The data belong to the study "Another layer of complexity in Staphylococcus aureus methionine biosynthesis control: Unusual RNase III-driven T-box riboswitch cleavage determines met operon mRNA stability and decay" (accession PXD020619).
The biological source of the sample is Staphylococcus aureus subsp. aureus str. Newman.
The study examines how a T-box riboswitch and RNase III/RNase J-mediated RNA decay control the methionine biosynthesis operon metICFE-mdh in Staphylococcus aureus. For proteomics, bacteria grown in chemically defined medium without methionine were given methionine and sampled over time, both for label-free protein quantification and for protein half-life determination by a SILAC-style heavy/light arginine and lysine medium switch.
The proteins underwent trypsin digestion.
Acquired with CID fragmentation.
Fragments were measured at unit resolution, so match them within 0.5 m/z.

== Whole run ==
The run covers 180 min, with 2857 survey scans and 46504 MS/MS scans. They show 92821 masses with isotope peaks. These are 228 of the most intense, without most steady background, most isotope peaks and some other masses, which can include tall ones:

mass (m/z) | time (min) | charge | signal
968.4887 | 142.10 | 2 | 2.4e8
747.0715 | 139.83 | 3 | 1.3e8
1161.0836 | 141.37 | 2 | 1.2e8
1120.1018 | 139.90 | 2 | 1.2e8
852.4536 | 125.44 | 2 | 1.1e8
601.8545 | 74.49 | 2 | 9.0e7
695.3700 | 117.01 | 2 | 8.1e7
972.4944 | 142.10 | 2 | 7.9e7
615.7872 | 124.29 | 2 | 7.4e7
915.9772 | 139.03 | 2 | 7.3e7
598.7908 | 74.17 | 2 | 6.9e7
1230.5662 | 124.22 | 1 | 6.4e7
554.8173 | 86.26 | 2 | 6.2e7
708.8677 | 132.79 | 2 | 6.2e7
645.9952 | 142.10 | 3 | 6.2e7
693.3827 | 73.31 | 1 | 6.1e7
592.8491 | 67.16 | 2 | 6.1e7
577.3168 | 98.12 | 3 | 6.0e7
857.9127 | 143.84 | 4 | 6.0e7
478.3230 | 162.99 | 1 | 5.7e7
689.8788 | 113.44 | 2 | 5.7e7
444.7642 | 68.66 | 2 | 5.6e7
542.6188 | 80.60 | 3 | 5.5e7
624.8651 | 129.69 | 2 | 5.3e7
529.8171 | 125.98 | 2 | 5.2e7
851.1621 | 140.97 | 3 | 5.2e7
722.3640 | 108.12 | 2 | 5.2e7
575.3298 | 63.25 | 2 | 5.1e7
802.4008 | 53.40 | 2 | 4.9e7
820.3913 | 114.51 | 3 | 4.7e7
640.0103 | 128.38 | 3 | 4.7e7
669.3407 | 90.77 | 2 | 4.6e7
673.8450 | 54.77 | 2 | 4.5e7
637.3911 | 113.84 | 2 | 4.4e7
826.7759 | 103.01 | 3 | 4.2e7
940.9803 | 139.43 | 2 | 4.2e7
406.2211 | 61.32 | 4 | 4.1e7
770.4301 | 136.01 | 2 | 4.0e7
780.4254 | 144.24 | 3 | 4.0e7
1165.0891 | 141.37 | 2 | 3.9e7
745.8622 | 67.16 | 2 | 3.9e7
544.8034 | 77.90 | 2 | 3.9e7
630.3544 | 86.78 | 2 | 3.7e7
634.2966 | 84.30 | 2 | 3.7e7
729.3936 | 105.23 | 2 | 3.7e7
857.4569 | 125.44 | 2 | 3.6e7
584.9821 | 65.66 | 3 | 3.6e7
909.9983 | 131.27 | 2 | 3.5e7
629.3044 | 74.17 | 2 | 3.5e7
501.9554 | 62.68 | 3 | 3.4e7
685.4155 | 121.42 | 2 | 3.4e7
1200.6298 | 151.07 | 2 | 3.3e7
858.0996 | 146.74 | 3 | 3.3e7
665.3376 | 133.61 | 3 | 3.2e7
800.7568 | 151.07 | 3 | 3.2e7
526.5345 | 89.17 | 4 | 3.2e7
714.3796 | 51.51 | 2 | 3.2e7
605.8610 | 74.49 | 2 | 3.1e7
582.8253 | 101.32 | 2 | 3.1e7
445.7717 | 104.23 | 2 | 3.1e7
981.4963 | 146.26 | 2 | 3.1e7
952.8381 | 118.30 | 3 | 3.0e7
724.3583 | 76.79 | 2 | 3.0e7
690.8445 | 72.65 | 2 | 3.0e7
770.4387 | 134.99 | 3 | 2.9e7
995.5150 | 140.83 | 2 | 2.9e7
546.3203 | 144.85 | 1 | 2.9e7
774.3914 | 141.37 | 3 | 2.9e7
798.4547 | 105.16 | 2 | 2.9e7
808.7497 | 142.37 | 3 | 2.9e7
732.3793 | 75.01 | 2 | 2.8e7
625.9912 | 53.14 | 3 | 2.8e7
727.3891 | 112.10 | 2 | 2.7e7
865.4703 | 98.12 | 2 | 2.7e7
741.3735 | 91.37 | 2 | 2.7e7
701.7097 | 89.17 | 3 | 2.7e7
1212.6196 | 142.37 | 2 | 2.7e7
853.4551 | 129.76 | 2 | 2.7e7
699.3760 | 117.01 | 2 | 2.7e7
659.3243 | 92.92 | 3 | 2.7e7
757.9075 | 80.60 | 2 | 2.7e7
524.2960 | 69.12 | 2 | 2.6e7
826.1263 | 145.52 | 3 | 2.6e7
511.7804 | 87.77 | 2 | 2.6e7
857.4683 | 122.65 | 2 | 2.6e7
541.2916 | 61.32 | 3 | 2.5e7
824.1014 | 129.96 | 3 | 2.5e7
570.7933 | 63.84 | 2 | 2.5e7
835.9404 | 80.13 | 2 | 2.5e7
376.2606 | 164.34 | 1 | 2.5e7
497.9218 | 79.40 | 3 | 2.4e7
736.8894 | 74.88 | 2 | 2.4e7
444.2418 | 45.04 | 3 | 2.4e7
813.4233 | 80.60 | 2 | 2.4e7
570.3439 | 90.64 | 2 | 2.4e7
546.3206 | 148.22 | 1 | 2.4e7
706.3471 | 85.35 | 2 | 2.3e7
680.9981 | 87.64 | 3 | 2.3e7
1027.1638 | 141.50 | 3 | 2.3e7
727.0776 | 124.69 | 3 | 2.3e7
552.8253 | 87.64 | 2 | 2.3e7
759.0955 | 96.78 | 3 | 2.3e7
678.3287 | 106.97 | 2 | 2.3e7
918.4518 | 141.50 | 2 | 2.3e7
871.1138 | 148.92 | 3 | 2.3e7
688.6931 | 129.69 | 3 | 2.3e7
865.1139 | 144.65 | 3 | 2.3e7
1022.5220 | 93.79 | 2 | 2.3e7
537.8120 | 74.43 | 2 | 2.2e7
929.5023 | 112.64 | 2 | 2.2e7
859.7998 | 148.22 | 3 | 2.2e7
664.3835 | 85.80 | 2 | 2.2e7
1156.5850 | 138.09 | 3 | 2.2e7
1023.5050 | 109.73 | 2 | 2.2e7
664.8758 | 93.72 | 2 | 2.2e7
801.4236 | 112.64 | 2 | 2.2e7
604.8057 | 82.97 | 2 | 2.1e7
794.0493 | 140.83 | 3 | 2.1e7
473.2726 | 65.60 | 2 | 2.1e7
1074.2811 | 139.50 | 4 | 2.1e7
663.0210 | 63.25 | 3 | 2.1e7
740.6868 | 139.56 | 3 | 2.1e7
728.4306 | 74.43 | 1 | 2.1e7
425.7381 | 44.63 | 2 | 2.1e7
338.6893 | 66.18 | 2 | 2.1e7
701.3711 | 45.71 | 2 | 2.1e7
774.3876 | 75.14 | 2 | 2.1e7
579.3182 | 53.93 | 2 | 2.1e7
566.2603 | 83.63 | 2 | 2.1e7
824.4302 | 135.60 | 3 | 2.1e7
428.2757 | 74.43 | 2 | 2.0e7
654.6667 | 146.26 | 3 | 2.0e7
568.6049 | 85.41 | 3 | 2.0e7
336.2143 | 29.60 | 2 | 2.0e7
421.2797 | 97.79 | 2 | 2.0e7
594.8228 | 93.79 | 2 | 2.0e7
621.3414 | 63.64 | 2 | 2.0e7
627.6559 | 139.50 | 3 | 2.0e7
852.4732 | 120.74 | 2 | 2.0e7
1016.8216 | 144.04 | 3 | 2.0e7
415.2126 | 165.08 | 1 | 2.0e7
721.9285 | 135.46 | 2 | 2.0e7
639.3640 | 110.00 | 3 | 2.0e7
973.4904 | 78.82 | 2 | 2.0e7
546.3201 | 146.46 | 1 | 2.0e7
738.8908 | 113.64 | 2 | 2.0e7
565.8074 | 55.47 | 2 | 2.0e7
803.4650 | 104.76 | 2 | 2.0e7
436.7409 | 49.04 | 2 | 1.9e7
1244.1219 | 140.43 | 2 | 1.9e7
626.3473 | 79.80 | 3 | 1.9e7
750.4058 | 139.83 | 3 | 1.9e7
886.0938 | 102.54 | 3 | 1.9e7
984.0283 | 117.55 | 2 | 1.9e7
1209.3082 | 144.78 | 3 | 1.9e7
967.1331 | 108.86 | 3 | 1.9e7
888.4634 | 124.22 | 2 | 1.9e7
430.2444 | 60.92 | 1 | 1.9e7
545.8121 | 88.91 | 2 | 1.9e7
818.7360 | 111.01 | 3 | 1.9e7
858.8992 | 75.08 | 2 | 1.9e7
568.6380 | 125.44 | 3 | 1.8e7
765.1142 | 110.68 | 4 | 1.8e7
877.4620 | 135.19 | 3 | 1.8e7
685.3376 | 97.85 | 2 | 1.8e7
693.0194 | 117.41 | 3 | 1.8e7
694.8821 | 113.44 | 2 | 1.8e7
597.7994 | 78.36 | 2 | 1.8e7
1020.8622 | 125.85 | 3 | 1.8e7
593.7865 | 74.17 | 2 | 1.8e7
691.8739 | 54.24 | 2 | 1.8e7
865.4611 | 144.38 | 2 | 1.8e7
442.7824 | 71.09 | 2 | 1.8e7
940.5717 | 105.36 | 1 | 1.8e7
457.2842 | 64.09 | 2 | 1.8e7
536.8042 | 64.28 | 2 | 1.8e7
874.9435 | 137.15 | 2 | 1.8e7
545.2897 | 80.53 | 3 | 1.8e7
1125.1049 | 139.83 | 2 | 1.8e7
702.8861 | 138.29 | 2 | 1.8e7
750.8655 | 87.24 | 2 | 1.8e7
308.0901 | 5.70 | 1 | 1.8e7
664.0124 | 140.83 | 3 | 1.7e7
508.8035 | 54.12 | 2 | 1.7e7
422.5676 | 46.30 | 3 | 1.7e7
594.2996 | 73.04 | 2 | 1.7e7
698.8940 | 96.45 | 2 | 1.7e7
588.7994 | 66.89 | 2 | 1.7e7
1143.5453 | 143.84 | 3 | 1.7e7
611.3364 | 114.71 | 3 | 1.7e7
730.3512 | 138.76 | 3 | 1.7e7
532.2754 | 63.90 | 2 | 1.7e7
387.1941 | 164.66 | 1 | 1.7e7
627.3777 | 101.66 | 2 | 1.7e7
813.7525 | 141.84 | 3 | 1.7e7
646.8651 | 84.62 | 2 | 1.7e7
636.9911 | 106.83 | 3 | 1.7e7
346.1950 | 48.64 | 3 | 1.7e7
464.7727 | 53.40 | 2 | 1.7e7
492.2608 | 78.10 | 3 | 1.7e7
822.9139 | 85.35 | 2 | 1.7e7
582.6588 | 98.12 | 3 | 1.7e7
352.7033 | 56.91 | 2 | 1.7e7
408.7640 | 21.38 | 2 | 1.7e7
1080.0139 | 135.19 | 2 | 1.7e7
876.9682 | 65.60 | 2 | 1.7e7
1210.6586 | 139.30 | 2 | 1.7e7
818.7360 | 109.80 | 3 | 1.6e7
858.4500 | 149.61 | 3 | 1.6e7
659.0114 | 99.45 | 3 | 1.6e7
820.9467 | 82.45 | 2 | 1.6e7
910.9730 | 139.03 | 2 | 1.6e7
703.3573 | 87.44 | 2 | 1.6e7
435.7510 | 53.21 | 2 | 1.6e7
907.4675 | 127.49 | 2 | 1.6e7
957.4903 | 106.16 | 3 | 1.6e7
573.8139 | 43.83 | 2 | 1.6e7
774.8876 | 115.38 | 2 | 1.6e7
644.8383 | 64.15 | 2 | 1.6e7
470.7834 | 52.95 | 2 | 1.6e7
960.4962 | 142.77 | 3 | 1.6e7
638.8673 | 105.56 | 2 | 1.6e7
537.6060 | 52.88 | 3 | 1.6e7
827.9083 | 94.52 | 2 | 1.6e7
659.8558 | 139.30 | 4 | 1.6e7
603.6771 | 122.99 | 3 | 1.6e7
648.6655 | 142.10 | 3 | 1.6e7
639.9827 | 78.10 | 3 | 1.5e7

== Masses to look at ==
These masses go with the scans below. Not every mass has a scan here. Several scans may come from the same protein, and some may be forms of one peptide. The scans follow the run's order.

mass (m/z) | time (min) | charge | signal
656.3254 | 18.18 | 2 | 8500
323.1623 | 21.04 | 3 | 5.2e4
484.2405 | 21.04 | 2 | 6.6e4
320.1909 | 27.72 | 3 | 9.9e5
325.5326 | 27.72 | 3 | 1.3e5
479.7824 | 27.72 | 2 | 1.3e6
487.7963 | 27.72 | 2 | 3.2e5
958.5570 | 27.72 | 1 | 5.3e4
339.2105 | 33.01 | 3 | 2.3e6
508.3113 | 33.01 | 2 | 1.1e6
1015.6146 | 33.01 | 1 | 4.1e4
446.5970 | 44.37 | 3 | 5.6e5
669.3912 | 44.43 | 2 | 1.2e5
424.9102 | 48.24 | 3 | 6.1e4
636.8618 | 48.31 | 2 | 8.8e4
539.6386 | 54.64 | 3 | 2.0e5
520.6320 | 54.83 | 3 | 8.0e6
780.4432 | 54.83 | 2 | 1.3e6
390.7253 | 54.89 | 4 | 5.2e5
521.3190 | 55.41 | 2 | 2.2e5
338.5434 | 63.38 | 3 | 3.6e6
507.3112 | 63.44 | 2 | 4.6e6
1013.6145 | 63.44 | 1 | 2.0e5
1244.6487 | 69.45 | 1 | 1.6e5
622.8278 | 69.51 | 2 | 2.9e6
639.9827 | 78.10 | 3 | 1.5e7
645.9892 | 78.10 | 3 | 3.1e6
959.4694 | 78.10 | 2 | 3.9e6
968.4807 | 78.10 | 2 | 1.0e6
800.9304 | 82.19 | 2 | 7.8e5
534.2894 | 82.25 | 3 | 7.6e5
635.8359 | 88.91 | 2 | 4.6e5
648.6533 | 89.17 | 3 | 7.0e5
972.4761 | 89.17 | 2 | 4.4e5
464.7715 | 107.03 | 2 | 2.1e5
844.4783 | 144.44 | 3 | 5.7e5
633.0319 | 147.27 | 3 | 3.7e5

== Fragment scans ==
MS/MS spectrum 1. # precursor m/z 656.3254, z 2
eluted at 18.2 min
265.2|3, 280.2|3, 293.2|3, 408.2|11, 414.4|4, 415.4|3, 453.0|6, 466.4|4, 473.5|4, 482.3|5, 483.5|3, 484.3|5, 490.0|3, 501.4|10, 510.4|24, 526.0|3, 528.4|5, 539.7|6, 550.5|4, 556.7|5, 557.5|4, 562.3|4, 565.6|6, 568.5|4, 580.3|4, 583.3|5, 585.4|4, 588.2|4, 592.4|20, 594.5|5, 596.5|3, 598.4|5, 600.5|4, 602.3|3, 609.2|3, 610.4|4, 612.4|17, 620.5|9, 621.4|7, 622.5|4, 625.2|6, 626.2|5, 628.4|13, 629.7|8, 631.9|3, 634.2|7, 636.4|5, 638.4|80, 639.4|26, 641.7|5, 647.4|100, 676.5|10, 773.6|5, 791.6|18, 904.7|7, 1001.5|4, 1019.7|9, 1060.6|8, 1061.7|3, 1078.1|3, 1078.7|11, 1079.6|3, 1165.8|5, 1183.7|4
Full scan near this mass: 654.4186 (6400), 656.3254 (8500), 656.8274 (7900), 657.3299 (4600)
Ions assigned: 676.5 y6, 791.6 y7 +D, 904.7 y8 +L, 1019.7 y9 +D, 510.4 y9 2+, 293.2 b2 +YE, 408.2 b3 +D, 636.4 b5 +LD, 1078.7 b9, 1165.8 b10 +S, 473.5 y4-H2O, 773.6 y7-H2O, 501.4 y9-H2O 2+, 1060.6 b9-H2O, 265.2 a2, 647.4 p-H2O 2+, 1079.6 b9 13C
Best match: YEDLDGKKESK
Certainty: 99%
Source protein: Phosphoglycerate kinase (pgk, A6QF82)

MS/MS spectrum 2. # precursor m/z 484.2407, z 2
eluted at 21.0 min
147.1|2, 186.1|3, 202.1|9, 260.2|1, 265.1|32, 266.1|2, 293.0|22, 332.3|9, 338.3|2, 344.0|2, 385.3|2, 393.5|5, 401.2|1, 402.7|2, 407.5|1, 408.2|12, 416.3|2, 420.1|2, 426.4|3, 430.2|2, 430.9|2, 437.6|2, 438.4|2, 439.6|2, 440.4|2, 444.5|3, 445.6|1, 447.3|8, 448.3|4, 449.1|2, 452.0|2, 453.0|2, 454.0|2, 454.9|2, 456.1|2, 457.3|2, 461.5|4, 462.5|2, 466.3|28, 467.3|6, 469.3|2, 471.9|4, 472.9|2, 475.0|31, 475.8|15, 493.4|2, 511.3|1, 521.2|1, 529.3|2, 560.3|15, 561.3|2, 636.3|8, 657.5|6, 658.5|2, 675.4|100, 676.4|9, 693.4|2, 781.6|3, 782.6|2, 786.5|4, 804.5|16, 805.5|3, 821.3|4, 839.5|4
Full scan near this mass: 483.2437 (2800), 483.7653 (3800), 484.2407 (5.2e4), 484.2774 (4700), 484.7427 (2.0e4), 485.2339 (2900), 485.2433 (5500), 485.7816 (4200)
Relative to scan 1, the neutral mass is about 344.17 Da lighter. Recurring here: that scan's b2, b3 and b5. Moved by the same mass: scan 1's b10 to 821.3 (b7 here), y6 to 332.3 (y3 here), y7 to 447.3 (y4 here), y8 to 560.3 (y5 here), y9 to 675.4 (y6 here).
Ions assigned: 147.1 y1 +K, 332.3 y3 +GK, 447.3 y4 +D, 560.3 y5 +L, 675.4 y6 +D, 804.5 y7 +E, 293.0 b2 +YE, 408.2 b3 +D, 636.3 b5 +LD, 821.3 b7 +GK, 786.5 y7-H2O, 265.1 a2, 475.0 p-H2O 2+, 561.3 y5 13C, 676.4 y6 13C, 805.5 y7 13C
Best match: YEDLDGKK
Certainty: 99%
Source protein: Phosphoglycerate kinase (pgk, A6QF82)

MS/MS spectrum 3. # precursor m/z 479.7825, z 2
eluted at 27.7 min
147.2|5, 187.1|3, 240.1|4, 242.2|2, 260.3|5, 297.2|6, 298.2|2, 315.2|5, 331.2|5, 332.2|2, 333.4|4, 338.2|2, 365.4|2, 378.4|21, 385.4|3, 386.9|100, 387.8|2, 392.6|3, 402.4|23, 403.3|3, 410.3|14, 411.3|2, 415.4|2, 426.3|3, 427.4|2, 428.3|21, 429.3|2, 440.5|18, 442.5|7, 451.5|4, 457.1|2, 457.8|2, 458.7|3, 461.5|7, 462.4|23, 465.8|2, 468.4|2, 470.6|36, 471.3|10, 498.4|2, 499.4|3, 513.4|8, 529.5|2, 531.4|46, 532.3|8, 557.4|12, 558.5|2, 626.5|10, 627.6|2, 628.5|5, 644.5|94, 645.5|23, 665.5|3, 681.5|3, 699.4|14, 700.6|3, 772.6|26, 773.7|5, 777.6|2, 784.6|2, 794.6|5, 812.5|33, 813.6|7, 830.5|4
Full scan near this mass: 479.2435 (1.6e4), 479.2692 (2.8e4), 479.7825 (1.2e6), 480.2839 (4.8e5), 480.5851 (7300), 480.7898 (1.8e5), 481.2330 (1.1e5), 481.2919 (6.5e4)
Ions assigned: 147.2 y1 +K, 260.3 y2 +I, 331.2 y3 +A, 402.4 y4 +A, 531.4 y5 +E, 644.5 y6 +L, 772.6 y7 +K, 386.9 y7 2+, 187.1 b2 +GE, 315.2 b3 +K, 428.3 b4 +L, 557.4 b5 +E, 628.5 b6 +A, 699.4 b7 +A, 812.5 b8 +I, 242.2 y2-H2O, 385.4 y4-NH3, 513.4 y5-H2O, 626.5 y6-H2O, 297.2 b3-H2O, 410.3 b4-H2O, 681.5 b7-H2O, 794.6 b8-H2O, 470.6 p-H2O 2+, 403.3 y4 13C, 429.3 b4 13C, 532.3 y5 13C, 558.5 b5 13C, 627.6 y6-H2O 13C, 645.5 y6 13C, 700.6 b7 13C, 773.7 y7 13C, 813.6 b8 13C
Best match: GEKLEAAIK
Certainty: 99%
Source protein: Phosphoglycerate kinase (pgk, A6QF82)

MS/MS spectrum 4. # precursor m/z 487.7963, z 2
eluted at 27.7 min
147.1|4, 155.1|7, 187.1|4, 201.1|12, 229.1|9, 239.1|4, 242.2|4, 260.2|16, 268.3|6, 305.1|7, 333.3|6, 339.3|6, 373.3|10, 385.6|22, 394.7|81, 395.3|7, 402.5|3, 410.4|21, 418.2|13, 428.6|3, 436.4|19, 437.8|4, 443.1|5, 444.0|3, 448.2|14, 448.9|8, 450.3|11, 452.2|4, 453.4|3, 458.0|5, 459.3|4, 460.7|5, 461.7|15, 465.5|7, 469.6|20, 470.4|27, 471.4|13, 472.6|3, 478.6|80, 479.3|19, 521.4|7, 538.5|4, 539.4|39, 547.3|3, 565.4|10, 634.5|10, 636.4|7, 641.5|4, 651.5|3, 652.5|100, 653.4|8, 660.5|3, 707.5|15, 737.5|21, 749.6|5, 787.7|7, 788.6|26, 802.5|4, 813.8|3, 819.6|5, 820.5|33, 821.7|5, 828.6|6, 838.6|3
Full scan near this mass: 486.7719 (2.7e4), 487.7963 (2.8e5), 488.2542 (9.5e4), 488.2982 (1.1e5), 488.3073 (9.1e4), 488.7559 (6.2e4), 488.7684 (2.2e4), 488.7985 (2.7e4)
Relative to scan 3, this peptide measures about 16.03 Da heavier. Shared peaks include scan 3's b2. Moved by the same mass, divided by the ion's charge: scan 3's y7 to 788.6, y7 2+ to 394.7.
Ions assigned: 155.1 y1 +K[+8.0142], 268.3 y2 +I, 339.3 y3 +A, 410.4 y4 +A, 539.4 y5 +E, 652.5 y6 +L, 788.6 y7 +K[+8.0142], 394.7 y7 2+, 187.1 b2 +GE, 436.4 b4 +K[+8.0142]L, 565.4 b5 +E, 636.4 b6 +A, 707.5 b7 +A, 820.5 b8 +I, 521.4 y5-H2O, 634.5 y6-H2O, 450.3 y8-H2O 2+, 418.2 b4-H2O, 547.3 b5-H2O, 802.5 b8-H2O, 478.6 p-H2O 2+, 653.4 y6 13C, 821.7 b8 13C
Best match: GEK[+8.0142]LEAAIK[+8.0142]
Certainty: 99%
Source protein: Phosphoglycerate kinase (pgk, A6QF82)

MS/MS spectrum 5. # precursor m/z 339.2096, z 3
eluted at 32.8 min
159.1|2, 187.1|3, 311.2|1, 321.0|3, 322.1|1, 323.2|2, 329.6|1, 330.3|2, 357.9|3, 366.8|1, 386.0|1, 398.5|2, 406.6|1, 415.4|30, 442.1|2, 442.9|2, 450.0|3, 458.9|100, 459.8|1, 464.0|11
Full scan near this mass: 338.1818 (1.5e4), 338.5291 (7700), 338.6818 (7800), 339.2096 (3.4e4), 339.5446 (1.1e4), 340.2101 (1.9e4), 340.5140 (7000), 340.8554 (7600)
Ions assigned: 357.9 y6 2+, 415.4 y7 2+ +D, 458.9 y8 2+ +S, 187.1 b2 +VS
Best match: VSDKINVIK
Certainty: 99%
Source protein: Phosphoglycerate kinase (pgk, A6QF82)

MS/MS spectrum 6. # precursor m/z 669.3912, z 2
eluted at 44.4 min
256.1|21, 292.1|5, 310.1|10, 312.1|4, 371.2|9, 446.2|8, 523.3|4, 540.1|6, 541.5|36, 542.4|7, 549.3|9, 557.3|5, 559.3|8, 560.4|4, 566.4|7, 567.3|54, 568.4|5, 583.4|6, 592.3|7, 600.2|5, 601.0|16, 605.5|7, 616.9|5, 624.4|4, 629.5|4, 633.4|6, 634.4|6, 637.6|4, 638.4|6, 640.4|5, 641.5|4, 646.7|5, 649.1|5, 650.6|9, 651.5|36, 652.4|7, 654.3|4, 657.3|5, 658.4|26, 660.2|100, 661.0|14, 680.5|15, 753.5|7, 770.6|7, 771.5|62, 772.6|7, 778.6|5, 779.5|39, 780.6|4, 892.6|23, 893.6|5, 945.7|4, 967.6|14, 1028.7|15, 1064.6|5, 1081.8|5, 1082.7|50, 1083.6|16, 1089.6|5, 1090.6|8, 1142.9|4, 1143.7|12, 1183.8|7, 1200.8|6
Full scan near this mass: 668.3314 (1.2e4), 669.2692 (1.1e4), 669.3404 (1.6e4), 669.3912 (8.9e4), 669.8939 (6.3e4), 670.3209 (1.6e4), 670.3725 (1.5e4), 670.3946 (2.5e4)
Ions assigned: 256.1 y2 +TK[+8.0142], 371.2 y3 +D, 567.3 y5 +PV, 680.5 y6 +L, 779.5 y7 +V, 892.6 y8 +I, 1028.7 y9 +K[+8.0142], 1143.7 y10 +D, 1200.8 y11 +G, 601.0 y11 2+, 310.1 b3 +HGD, 446.2 b4 +K[+8.0142], 559.3 b5 +I, 658.4 b6 +V, 771.5 b7 +L, 967.6 b9 +PV, 1082.7 b10 +D, 549.3 y5-H2O, 292.1 b3-H2O, 541.5 b5-H2O, 640.4 b6-H2O, 753.5 b7-H2O, 1064.6 b10-H2O, 660.2 p-H2O 2+, 568.4 y5 13C, 772.6 b7 13C, 780.6 y7 13C, 893.6 y8 13C, 1083.6 b10 13C
Best match: HGDK[+8.0142]IVLPVDTK[+8.0142]
Certainty: 99%
Source protein: Phosphoglycerate kinase (pgk, A6QF82)

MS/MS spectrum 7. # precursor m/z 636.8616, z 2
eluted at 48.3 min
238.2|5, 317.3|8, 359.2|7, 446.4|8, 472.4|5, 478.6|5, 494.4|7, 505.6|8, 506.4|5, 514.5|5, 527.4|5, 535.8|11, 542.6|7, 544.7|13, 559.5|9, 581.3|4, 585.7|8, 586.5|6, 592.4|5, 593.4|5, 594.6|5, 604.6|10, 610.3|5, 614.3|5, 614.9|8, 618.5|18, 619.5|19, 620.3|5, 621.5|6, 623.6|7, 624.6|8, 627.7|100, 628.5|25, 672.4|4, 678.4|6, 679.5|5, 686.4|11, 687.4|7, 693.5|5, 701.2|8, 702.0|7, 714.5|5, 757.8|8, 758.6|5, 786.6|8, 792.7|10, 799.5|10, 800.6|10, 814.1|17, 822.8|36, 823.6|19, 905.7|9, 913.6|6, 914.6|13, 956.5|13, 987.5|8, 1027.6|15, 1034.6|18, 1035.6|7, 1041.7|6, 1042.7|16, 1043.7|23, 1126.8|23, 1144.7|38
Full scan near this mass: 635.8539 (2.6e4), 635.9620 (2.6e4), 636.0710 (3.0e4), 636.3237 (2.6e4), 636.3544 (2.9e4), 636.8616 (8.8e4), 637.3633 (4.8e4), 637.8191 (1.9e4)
Ions assigned: 317.3 y3 +AVK, 446.4 y4 +E, 559.5 y5 +L, 672.4 y6 +I, 786.6 y7 +N, 914.6 y8 +Q, 1043.7 y9 +E, 1144.7 y10 +T, 359.2 b3 +KTE, 714.5 b6 +QNI, 956.5 b8 +LE, 1027.6 b9 +A, 1126.8 b10 +V, 799.5 a7, 627.7 p-H2O 2+
Best match: KTEQNILEAVK
Certainty: 99%
Source protein: DNA polymerase beta (rpoD, A0A0H3KFV8)

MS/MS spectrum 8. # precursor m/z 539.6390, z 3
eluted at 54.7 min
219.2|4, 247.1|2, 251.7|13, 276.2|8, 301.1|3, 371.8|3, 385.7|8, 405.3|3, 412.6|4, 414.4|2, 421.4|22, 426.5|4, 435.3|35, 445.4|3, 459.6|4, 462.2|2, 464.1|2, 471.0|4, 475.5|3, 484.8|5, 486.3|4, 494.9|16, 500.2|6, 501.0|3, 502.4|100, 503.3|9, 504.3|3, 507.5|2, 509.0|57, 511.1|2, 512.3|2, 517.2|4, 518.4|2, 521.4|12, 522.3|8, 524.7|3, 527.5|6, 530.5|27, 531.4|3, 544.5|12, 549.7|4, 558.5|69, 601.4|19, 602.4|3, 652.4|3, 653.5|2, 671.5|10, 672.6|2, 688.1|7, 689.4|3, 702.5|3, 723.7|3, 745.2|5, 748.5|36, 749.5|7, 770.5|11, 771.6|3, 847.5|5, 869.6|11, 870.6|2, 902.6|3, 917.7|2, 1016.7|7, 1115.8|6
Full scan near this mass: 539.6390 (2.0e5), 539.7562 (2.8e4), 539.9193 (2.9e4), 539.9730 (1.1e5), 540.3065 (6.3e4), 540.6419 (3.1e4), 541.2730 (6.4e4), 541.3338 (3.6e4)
Ions assigned: 276.2 y2 +TR, 405.3 y3 +E, 502.4 y4 +P, 601.4 y5 +V, 748.5 y6 +F, 847.5 y7 +V, 745.2 y12 2+, 414.4 b3 +KLD[+57.0215], 770.5 b6 +KEV, 385.7 b6 2+, 869.6 b7 +V, 435.3 b7 2+, 1016.7 b8 +F, 509.0 b8 2+, 1115.8 b9 +V, 558.5 b9 2+, 251.7 y4 2+ or b6-H2O 3+, 671.5 b5 or b11 2+, 503.3 y4 13C, 749.5 y6 13C, 771.6 b6 13C, 870.6 b7 13C
Best match: KLD[+57.0215]KEVVFVPETR
Certainty: 45%
Alternatives: [+57.0215]-KLDKEVVFVPETR [20%]
Source protein: Phosphoglycerate kinase (pgk, A6QF82), if the peptide is right

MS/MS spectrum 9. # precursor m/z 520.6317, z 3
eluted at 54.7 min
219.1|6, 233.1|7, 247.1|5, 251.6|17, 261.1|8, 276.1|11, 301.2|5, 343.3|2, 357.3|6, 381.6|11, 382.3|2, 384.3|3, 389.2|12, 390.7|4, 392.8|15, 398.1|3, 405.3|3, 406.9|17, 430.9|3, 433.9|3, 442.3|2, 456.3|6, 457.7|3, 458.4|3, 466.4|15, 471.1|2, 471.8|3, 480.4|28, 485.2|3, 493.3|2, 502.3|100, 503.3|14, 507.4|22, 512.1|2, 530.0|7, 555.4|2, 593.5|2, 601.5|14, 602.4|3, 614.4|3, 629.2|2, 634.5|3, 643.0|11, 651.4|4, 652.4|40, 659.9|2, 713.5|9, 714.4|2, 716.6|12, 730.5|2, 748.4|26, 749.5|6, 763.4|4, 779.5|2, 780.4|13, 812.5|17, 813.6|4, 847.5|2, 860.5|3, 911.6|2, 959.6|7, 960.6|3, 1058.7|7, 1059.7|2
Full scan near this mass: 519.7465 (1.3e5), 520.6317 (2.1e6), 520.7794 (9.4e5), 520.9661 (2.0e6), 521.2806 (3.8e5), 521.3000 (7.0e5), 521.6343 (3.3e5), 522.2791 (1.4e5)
Ions assigned: 276.1 y2 +TR, 405.3 y3 +E, 502.3 y4 +P, 251.6 y4 2+, 601.5 y5 +V, 301.2 y5 2+, 748.4 y6 +F, 847.5 y7 +V, 716.6 y12 2+, 614.4 b5, 713.5 b6 +V, 812.5 b7 +V, 406.9 b7 2+, 959.6 b8 +F, 480.4 b8 2+, 1058.7 b9 +V, 643.0 b11 2+ +PE, 503.3 y4 13C, 714.4 b6 13C, 749.5 y6 13C, 813.6 b7 13C, 960.6 b8 13C, 1059.7 b9 13C
Best match: KLDKEVVFVPETR
Certainty: 99%
Source protein: Phosphoglycerate kinase (pgk, A6QF82)

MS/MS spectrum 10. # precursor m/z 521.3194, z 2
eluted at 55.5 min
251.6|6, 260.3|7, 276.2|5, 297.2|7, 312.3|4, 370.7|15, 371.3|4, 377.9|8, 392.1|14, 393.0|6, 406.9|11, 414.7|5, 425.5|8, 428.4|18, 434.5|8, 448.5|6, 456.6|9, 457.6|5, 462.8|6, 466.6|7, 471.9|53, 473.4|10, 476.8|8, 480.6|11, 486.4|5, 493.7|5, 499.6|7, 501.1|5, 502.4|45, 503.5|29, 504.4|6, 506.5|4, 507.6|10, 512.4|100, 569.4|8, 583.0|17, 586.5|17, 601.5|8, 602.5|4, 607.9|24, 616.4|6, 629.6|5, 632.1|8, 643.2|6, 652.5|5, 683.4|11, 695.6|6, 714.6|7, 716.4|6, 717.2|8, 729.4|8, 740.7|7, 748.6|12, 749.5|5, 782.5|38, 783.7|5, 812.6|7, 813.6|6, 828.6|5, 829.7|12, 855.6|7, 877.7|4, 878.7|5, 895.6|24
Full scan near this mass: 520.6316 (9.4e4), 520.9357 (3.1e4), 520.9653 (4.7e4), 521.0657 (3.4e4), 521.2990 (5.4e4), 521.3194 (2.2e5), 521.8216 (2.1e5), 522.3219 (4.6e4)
Ions assigned: -
Best match: no reliable match

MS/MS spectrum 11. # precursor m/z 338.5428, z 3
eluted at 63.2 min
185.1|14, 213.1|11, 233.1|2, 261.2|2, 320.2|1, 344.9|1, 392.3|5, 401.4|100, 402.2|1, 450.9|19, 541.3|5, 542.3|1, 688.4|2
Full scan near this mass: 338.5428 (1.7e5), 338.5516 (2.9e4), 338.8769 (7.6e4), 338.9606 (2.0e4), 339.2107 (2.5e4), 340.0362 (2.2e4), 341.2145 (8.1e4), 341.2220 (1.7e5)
Ions assigned: 541.3 y5, 688.4 y6 +F, 401.4 y7 2+ +L, 450.9 y8 2+ +V, 213.1 b2 +IV, 392.3 y7-H2O 2+, 185.1 a2
Best match: IVLFSHLGK
Certainty: 99%
Source protein: Phosphoglycerate kinase (pgk, A6QF82)

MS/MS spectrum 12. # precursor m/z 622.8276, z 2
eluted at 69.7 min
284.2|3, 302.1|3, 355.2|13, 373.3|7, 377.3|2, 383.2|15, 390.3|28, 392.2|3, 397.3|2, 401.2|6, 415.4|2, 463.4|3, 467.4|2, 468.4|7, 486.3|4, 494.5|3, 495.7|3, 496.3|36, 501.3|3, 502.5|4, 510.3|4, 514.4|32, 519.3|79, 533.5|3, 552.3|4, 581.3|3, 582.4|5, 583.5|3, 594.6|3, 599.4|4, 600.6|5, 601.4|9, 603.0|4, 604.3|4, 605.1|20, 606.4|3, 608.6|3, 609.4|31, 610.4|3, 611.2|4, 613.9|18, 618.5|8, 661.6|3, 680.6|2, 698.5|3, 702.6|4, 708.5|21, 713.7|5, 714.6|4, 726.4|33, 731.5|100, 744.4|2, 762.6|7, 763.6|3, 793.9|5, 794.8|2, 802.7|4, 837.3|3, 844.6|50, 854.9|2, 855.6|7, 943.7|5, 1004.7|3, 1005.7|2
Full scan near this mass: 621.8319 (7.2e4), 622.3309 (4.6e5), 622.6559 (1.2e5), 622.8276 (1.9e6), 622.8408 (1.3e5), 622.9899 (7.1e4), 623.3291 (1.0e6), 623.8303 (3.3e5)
Ions assigned: 390.3 y3 +NTR, 519.3 y4 +E, 618.5 y5 +V, 731.5 y6 +L, 844.6 y7 +L, 943.7 y8 +V, 302.1 b3 +EGD, 401.2 b4 +V, 514.4 b5 +L, 726.4 b7 +LV, 855.6 b8 +E, 501.3 y4-H2O, 601.4 y5-NH3, 284.2 b3-H2O, 383.2 b4-H2O, 496.3 b5-H2O, 609.4 b6-H2O, 708.5 b7-H2O, 486.3 a5, 599.4 a6, 698.5 a7, 613.9 p-H2O 2+, 610.4 b6-H2O 13C
Best match: EGDVLLVENTR
Certainty: 99%
Source protein: Phosphoglycerate kinase (pgk, A6QF82)

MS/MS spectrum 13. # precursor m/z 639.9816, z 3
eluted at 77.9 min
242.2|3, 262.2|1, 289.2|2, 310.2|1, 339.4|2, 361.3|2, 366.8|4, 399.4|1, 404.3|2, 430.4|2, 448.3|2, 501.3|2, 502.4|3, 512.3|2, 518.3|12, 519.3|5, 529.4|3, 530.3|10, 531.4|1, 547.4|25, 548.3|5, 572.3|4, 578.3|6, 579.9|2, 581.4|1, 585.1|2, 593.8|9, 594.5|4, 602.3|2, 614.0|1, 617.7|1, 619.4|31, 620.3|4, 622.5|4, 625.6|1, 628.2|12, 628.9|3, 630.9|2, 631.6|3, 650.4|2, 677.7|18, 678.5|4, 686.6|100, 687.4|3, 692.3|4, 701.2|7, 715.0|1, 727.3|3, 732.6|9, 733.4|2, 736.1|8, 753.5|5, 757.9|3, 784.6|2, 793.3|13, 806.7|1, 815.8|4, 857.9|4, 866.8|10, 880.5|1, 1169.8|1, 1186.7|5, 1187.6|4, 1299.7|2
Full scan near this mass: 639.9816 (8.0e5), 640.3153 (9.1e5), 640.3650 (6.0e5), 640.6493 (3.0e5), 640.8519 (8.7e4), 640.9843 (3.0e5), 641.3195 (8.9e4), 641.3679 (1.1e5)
Ions assigned: 289.2 y2 +NR, 404.3 y3 +D, 518.3 y4 +N, 619.4 y5 +T, 732.6 y6 +I, 366.8 y6 2+, 686.6 y12 2+, 736.1 y13 2+ +V, 793.3 y14 2+ +N, 866.8 y15 2+ +F, 448.3 b4, 547.4 b5 +V, 1186.7 b11, 593.8 b11 2+, 1299.7 b12 +I, 701.2 b13 2+ +T, 757.9 b14 2+ +N, 602.3 y5-NH3, 628.9 y11-H2O 2+, 530.3 b5-NH3, 677.7 y12-H2O 2+ or y12-NH3 2+, 531.4 b5-NH3 13C, 548.3 b5 13C, 620.3 y5 13C, 733.4 y6 13C, 1187.6 b11 13C
Best match: ADFNVPLKDGEITNDNR
Certainty: 99%
Source protein: Phosphoglycerate kinase (pgk, A6QF82)

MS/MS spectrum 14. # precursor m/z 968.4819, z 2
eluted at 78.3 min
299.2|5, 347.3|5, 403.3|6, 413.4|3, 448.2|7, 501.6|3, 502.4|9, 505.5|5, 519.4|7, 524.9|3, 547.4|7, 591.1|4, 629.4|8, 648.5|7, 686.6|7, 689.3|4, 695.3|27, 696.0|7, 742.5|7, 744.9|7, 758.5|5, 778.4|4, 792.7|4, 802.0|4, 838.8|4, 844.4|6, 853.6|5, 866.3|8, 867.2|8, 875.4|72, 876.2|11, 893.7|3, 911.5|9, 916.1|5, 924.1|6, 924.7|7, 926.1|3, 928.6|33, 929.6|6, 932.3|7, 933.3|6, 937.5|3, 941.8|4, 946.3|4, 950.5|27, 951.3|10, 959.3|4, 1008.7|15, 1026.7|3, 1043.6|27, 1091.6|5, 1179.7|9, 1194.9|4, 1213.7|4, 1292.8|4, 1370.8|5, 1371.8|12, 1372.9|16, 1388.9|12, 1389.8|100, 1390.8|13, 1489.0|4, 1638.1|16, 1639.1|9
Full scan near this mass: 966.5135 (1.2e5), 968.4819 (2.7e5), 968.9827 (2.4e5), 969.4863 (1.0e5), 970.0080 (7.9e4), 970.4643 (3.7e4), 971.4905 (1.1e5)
Against scan 13, this peptide measures about 18.03 Da heavier. The peaks in common include that scan's b4 and b5. Moved by the same mass, divided by the ion's charge: scan 13's y12 2+ to 695.3, y14 2+ to 802.0, y15 2+ to 875.4.
Ions assigned: 299.2 y2 +NR[+10.0083], 629.4 y5 +TND, 742.5 y6 +I, 928.6 y8 +GE, 1043.6 y9 +D, 1179.7 y10 +K[+8.0142], 1292.8 y11 +L, 1389.8 y12 +P, 695.3 y12 2+, 1489.0 y13 +V, 802.0 y14 2+ +N, 875.4 y15 2+ +F, 448.2 b4, 547.4 b5 +V, 893.7 b8 +PLK[+8.0142], 1008.7 b9 +D, 1194.9 b11 +GE, 1638.1 b15, 853.6 y7-H2O, 911.5 y8-NH3, 1371.8 y12-H2O, 519.4 a5, 929.6 y8 13C, 1639.1 b15 13C
Best match: ADFNVPLK[+8.0142]DGEITNDNR[+10.0083]
Certainty: 99%
Source protein: Phosphoglycerate kinase (pgk, A6QF82)

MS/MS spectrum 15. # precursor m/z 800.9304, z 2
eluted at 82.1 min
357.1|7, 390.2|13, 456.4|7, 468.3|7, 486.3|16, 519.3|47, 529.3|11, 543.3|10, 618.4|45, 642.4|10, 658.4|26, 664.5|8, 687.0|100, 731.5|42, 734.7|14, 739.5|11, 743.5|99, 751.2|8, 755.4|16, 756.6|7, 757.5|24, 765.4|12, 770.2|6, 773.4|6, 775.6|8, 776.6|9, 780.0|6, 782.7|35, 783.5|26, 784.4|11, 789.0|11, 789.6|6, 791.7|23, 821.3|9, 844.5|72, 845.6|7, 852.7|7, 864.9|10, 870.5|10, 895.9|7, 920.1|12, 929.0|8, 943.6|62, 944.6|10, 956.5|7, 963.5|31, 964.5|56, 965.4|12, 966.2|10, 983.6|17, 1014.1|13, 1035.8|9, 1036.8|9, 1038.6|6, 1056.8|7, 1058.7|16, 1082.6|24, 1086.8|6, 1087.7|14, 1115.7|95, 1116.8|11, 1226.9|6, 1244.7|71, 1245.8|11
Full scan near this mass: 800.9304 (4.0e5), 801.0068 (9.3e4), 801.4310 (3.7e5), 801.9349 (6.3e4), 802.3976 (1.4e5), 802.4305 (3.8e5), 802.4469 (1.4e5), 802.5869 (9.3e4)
Against scan 12, this peptide measures about 356.21 Da heavier. The peaks in common include scan 12's y3, y4, y5, y6, y7 and y8. Shifted by that mass: scan 12's b3 to 658.4 (b6 here), b4 to 757.5 (b7 here), b5 to 870.5 (b8 here), b7 to 1082.6 (b10 here).
Ions assigned: 390.2 y3 +NTR, 519.3 y4 +E, 618.4 y5 +V, 731.5 y6 +L, 844.5 y7 +L, 943.6 y8 +V, 1058.7 y9 +D, 1115.7 y10 +G, 1244.7 y11 +E, 687.0 y12 2+ +K, 743.5 y13 2+ +L, 357.1 b3 +DLK, 486.3 b4 +E, 543.3 b5 +G, 658.4 b6 +D, 757.5 b7 +V, 870.5 b8 +L, 983.6 b9 +L, 1082.6 b10 +V, 468.3 b4-H2O, 739.5 b7-H2O, 845.6 y7 13C, 944.6 y8 13C, 1116.8 y10 13C, 1245.8 y11 13C
Best match: DLKEGDVLLVENTR
Certainty: 99%
Source protein: Phosphoglycerate kinase (pgk, A6QF82)

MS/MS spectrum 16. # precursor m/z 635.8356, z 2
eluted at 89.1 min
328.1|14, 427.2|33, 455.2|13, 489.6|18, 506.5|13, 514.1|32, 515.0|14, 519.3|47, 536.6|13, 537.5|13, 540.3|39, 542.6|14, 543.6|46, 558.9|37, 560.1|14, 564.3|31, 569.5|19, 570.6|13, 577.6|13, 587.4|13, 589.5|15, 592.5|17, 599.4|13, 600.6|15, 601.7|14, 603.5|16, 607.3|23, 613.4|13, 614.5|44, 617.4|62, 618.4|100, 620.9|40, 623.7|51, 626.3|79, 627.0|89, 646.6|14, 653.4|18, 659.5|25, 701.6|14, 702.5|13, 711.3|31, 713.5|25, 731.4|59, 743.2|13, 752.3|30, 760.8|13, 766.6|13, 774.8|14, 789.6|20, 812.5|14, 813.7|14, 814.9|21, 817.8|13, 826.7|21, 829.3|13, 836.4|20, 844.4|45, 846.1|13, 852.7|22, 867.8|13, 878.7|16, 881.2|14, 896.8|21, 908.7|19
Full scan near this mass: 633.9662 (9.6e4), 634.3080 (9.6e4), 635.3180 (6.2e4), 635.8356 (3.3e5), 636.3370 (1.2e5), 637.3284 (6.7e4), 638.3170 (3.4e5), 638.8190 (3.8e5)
Compared with scan 12, this peptide measures about 26.02 Da heavier. Recurring here: that scan's y4, y5, y6 and y7. Shifted by that mass: scan 12's b3 to 328.1, b4 to 427.2, b5 to 540.3, b7 to 752.3.
Ions assigned: 519.3 y4, 618.4 y5 +V, 731.4 y6 +L, 844.4 y7 +L, 328.1 b3 +[+26.0157]-EGD, 427.2 b4 +V, 540.3 b5 +L, 653.4 b6 +L, 752.3 b7 +V, 627.0 p-H2O 2+
Best match: [+26.0157]-EGDVLLVENTR
Certainty: 90%
Source protein: Phosphoglycerate kinase (pgk, A6QF82)

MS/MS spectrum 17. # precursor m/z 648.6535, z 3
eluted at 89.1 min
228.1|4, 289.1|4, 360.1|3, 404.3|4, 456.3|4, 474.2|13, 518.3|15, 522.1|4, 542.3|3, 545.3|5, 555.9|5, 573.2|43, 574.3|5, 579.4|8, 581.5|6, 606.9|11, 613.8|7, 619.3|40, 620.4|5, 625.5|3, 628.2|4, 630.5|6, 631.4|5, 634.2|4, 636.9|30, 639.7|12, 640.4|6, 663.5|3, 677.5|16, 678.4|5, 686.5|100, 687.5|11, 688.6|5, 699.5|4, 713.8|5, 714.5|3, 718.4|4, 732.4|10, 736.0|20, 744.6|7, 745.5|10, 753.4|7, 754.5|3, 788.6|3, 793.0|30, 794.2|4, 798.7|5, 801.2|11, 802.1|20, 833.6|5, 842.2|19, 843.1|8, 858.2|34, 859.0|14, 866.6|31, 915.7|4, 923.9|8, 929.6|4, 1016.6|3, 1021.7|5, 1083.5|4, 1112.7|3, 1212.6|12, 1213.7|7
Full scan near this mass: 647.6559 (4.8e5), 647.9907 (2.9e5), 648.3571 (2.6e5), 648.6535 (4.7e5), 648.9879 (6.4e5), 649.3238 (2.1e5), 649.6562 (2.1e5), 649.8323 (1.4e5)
Relative to scan 13, the neutral mass is about 26.02 Da heavier. Recurring here: that scan's y3, y4, y5, y6, y12 2+, y13 2+, y14 2+ and y15 2+. Shifted by that mass, divided by the ion's charge: scan 13's b4 to 474.2, b5 to 573.2, b11 to 1212.6, b11 2+ to 606.9, b13 2+ to 713.8.
Ions assigned: 289.1 y2 +NR, 404.3 y3 +D, 518.3 y4 +N, 619.3 y5 +T, 732.4 y6 +I, 581.5 y10 2+, 686.5 y12 2+ +PL, 736.0 y13 2+ +V, 793.0 y14 2+ +N, 866.6 y15 2+ +F, 360.1 b3 +[+26.0157]-ADF, 474.2 b4 +N, 573.2 b5 +V, 1083.5 b10, 542.3 b10 2+, 1212.6 b11 +E, 606.9 b11 2+, 663.5 b12 2+ +I, 713.8 b13 2+ +T, 677.5 y12-H2O 2+, 545.3 a5, 574.3 b5 13C, 620.4 y5 13C, 1213.7 b11 13C
Best match: [+26.0157]-ADFNVPLKDGEITNDNR
Certainty: 85%
Source protein: Phosphoglycerate kinase (pgk, A6QF82)

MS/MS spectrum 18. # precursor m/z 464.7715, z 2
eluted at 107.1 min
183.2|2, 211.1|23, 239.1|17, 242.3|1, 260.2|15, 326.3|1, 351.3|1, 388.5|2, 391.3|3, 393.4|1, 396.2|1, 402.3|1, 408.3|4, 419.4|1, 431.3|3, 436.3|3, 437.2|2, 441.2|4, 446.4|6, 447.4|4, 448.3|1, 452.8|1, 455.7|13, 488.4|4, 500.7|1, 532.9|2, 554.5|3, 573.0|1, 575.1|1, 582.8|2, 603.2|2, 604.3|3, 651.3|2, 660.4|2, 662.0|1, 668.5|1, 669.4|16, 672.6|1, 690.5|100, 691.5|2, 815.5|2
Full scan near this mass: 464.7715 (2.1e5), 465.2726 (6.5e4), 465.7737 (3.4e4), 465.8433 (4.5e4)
Ions assigned: -
Best match: no confident match

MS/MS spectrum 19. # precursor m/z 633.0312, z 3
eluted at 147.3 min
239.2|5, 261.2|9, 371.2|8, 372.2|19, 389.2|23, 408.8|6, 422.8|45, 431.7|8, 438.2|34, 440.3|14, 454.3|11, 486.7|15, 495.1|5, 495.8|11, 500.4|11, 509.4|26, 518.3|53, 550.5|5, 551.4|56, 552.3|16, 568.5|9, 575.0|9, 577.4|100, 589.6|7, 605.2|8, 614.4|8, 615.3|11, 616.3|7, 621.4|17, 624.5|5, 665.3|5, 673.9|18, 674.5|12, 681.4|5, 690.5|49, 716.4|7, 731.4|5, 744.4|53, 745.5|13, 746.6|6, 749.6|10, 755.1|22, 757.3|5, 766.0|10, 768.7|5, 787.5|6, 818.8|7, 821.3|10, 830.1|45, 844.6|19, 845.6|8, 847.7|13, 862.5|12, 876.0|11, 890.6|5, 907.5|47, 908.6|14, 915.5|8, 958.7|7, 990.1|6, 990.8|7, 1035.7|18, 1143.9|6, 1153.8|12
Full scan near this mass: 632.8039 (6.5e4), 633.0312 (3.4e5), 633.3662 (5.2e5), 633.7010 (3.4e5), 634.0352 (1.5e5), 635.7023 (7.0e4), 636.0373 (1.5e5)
Ions assigned: 261.2 y3 +GGK, 389.2 y4 +Q, 518.3 y5 +E, 744.4 y7 +II, 907.5 y8 +Y, 454.3 y8 2+, 1035.7 y9 +Q, 575.0 y10 2+ +I, 673.9 y12 2+ +PT, 766.0 y14 2+ +AL, 830.1 y15 2+ +Q, 239.2 b2 +[+26.0157]-IV, 438.2 b4 +QA, 551.4 b5 +L, 749.6 b7 +PT, 862.5 b8 +I, 431.7 b8 2+, 990.8 b9 +Q, 495.8 b9 2+, 1153.8 b10 +Y, 577.4 b10 2+, 690.5 b12 2+ +II, 755.1 b13 2+ +E, 847.7 b15 2+ +QG, 876.0 b16 2+ +G, 371.2 y4-H2O, 372.2 y4-NH3, 614.4 y6-NH3, 509.4 y9-H2O 2+, 731.4 b7-H2O, 844.6 b8-H2O, 422.8 b8-H2O 2+, 568.5 b10-H2O 2+, 552.3 b5 13C, 745.5 y7 13C, 845.6 b8-H2O 13C, 908.6 y8 13C
Best match: [+26.0157]-IVQALPTIQYIIEQGGK
Certainty: 70%
Source protein: Phosphoglycerate kinase (pgk, A6QF82), if the peptide is right

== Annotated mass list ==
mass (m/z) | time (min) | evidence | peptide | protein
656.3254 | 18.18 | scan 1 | YEDLDGKKESK | pgk
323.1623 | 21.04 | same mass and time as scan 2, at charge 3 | YEDLDGKK | pgk
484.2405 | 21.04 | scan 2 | YEDLDGKK | pgk
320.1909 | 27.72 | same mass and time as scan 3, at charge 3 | GEKLEAAIK | pgk
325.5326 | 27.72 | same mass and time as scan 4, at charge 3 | GEK[+8.0142]LEAAIK[+8.0142] | pgk
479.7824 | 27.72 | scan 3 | GEKLEAAIK | pgk
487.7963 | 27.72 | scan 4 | GEK[+8.0142]LEAAIK[+8.0142] | pgk
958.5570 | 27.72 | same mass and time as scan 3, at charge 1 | GEKLEAAIK | pgk
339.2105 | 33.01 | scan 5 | VSDKINVIK | pgk
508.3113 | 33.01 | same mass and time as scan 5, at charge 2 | VSDKINVIK | pgk
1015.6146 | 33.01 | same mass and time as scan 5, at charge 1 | VSDKINVIK | pgk
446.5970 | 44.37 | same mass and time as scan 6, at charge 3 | HGDK[+8.0142]IVLPVDTK[+8.0142] | pgk
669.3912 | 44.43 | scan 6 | HGDK[+8.0142]IVLPVDTK[+8.0142] | pgk
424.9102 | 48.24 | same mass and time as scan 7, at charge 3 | KTEQNILEAVK | rpoD
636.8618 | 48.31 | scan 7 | KTEQNILEAVK | rpoD
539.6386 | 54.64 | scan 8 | KLD[+57.0215]KEVVFVPETR (only a guess) | pgk, if the peptide is right
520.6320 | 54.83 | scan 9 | KLDKEVVFVPETR | pgk
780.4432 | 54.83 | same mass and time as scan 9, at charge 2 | KLDKEVVFVPETR | pgk
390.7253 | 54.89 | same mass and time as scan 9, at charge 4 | KLDKEVVFVPETR | pgk
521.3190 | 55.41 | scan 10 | unknown | -
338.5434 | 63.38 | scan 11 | IVLFSHLGK | pgk
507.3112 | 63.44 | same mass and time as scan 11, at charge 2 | IVLFSHLGK | pgk
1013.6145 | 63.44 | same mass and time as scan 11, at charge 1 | IVLFSHLGK | pgk
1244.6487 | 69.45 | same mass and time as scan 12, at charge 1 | EGDVLLVENTR | pgk
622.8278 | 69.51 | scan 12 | EGDVLLVENTR | pgk
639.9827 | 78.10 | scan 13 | ADFNVPLKDGEITNDNR | pgk
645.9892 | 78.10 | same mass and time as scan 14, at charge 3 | ADFNVPLK[+8.0142]DGEITNDNR[+10.0083] | pgk
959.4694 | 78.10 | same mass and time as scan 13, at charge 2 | ADFNVPLKDGEITNDNR | pgk
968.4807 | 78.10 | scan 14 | ADFNVPLK[+8.0142]DGEITNDNR[+10.0083] | pgk
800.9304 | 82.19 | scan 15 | DLKEGDVLLVENTR | pgk
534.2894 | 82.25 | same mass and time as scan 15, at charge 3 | DLKEGDVLLVENTR | pgk
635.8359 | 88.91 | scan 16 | [+26.0157]-EGDVLLVENTR | pgk
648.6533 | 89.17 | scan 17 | [+26.0157]-ADFNVPLKDGEITNDNR | pgk
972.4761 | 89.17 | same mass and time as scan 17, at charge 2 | [+26.0157]-ADFNVPLKDGEITNDNR | pgk
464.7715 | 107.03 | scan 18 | unknown | -
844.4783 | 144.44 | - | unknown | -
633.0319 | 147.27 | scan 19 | [+26.0157]-IVQALPTIQYIIEQGGK (uncertain) | pgk, if the peptide is right

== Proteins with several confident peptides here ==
- Scans 1, 2, 3, 4, 5, 6, 9, 11, 12, 13, 14, 15, 16 and 17: 10 peptides of Phosphoglycerate kinase (pgk, A6QF82). These scans cover residues 20-36, 54-62, 84-130, 203-211 and 258-269 of its 396 residues. Scans 8 and 19 may belong here too.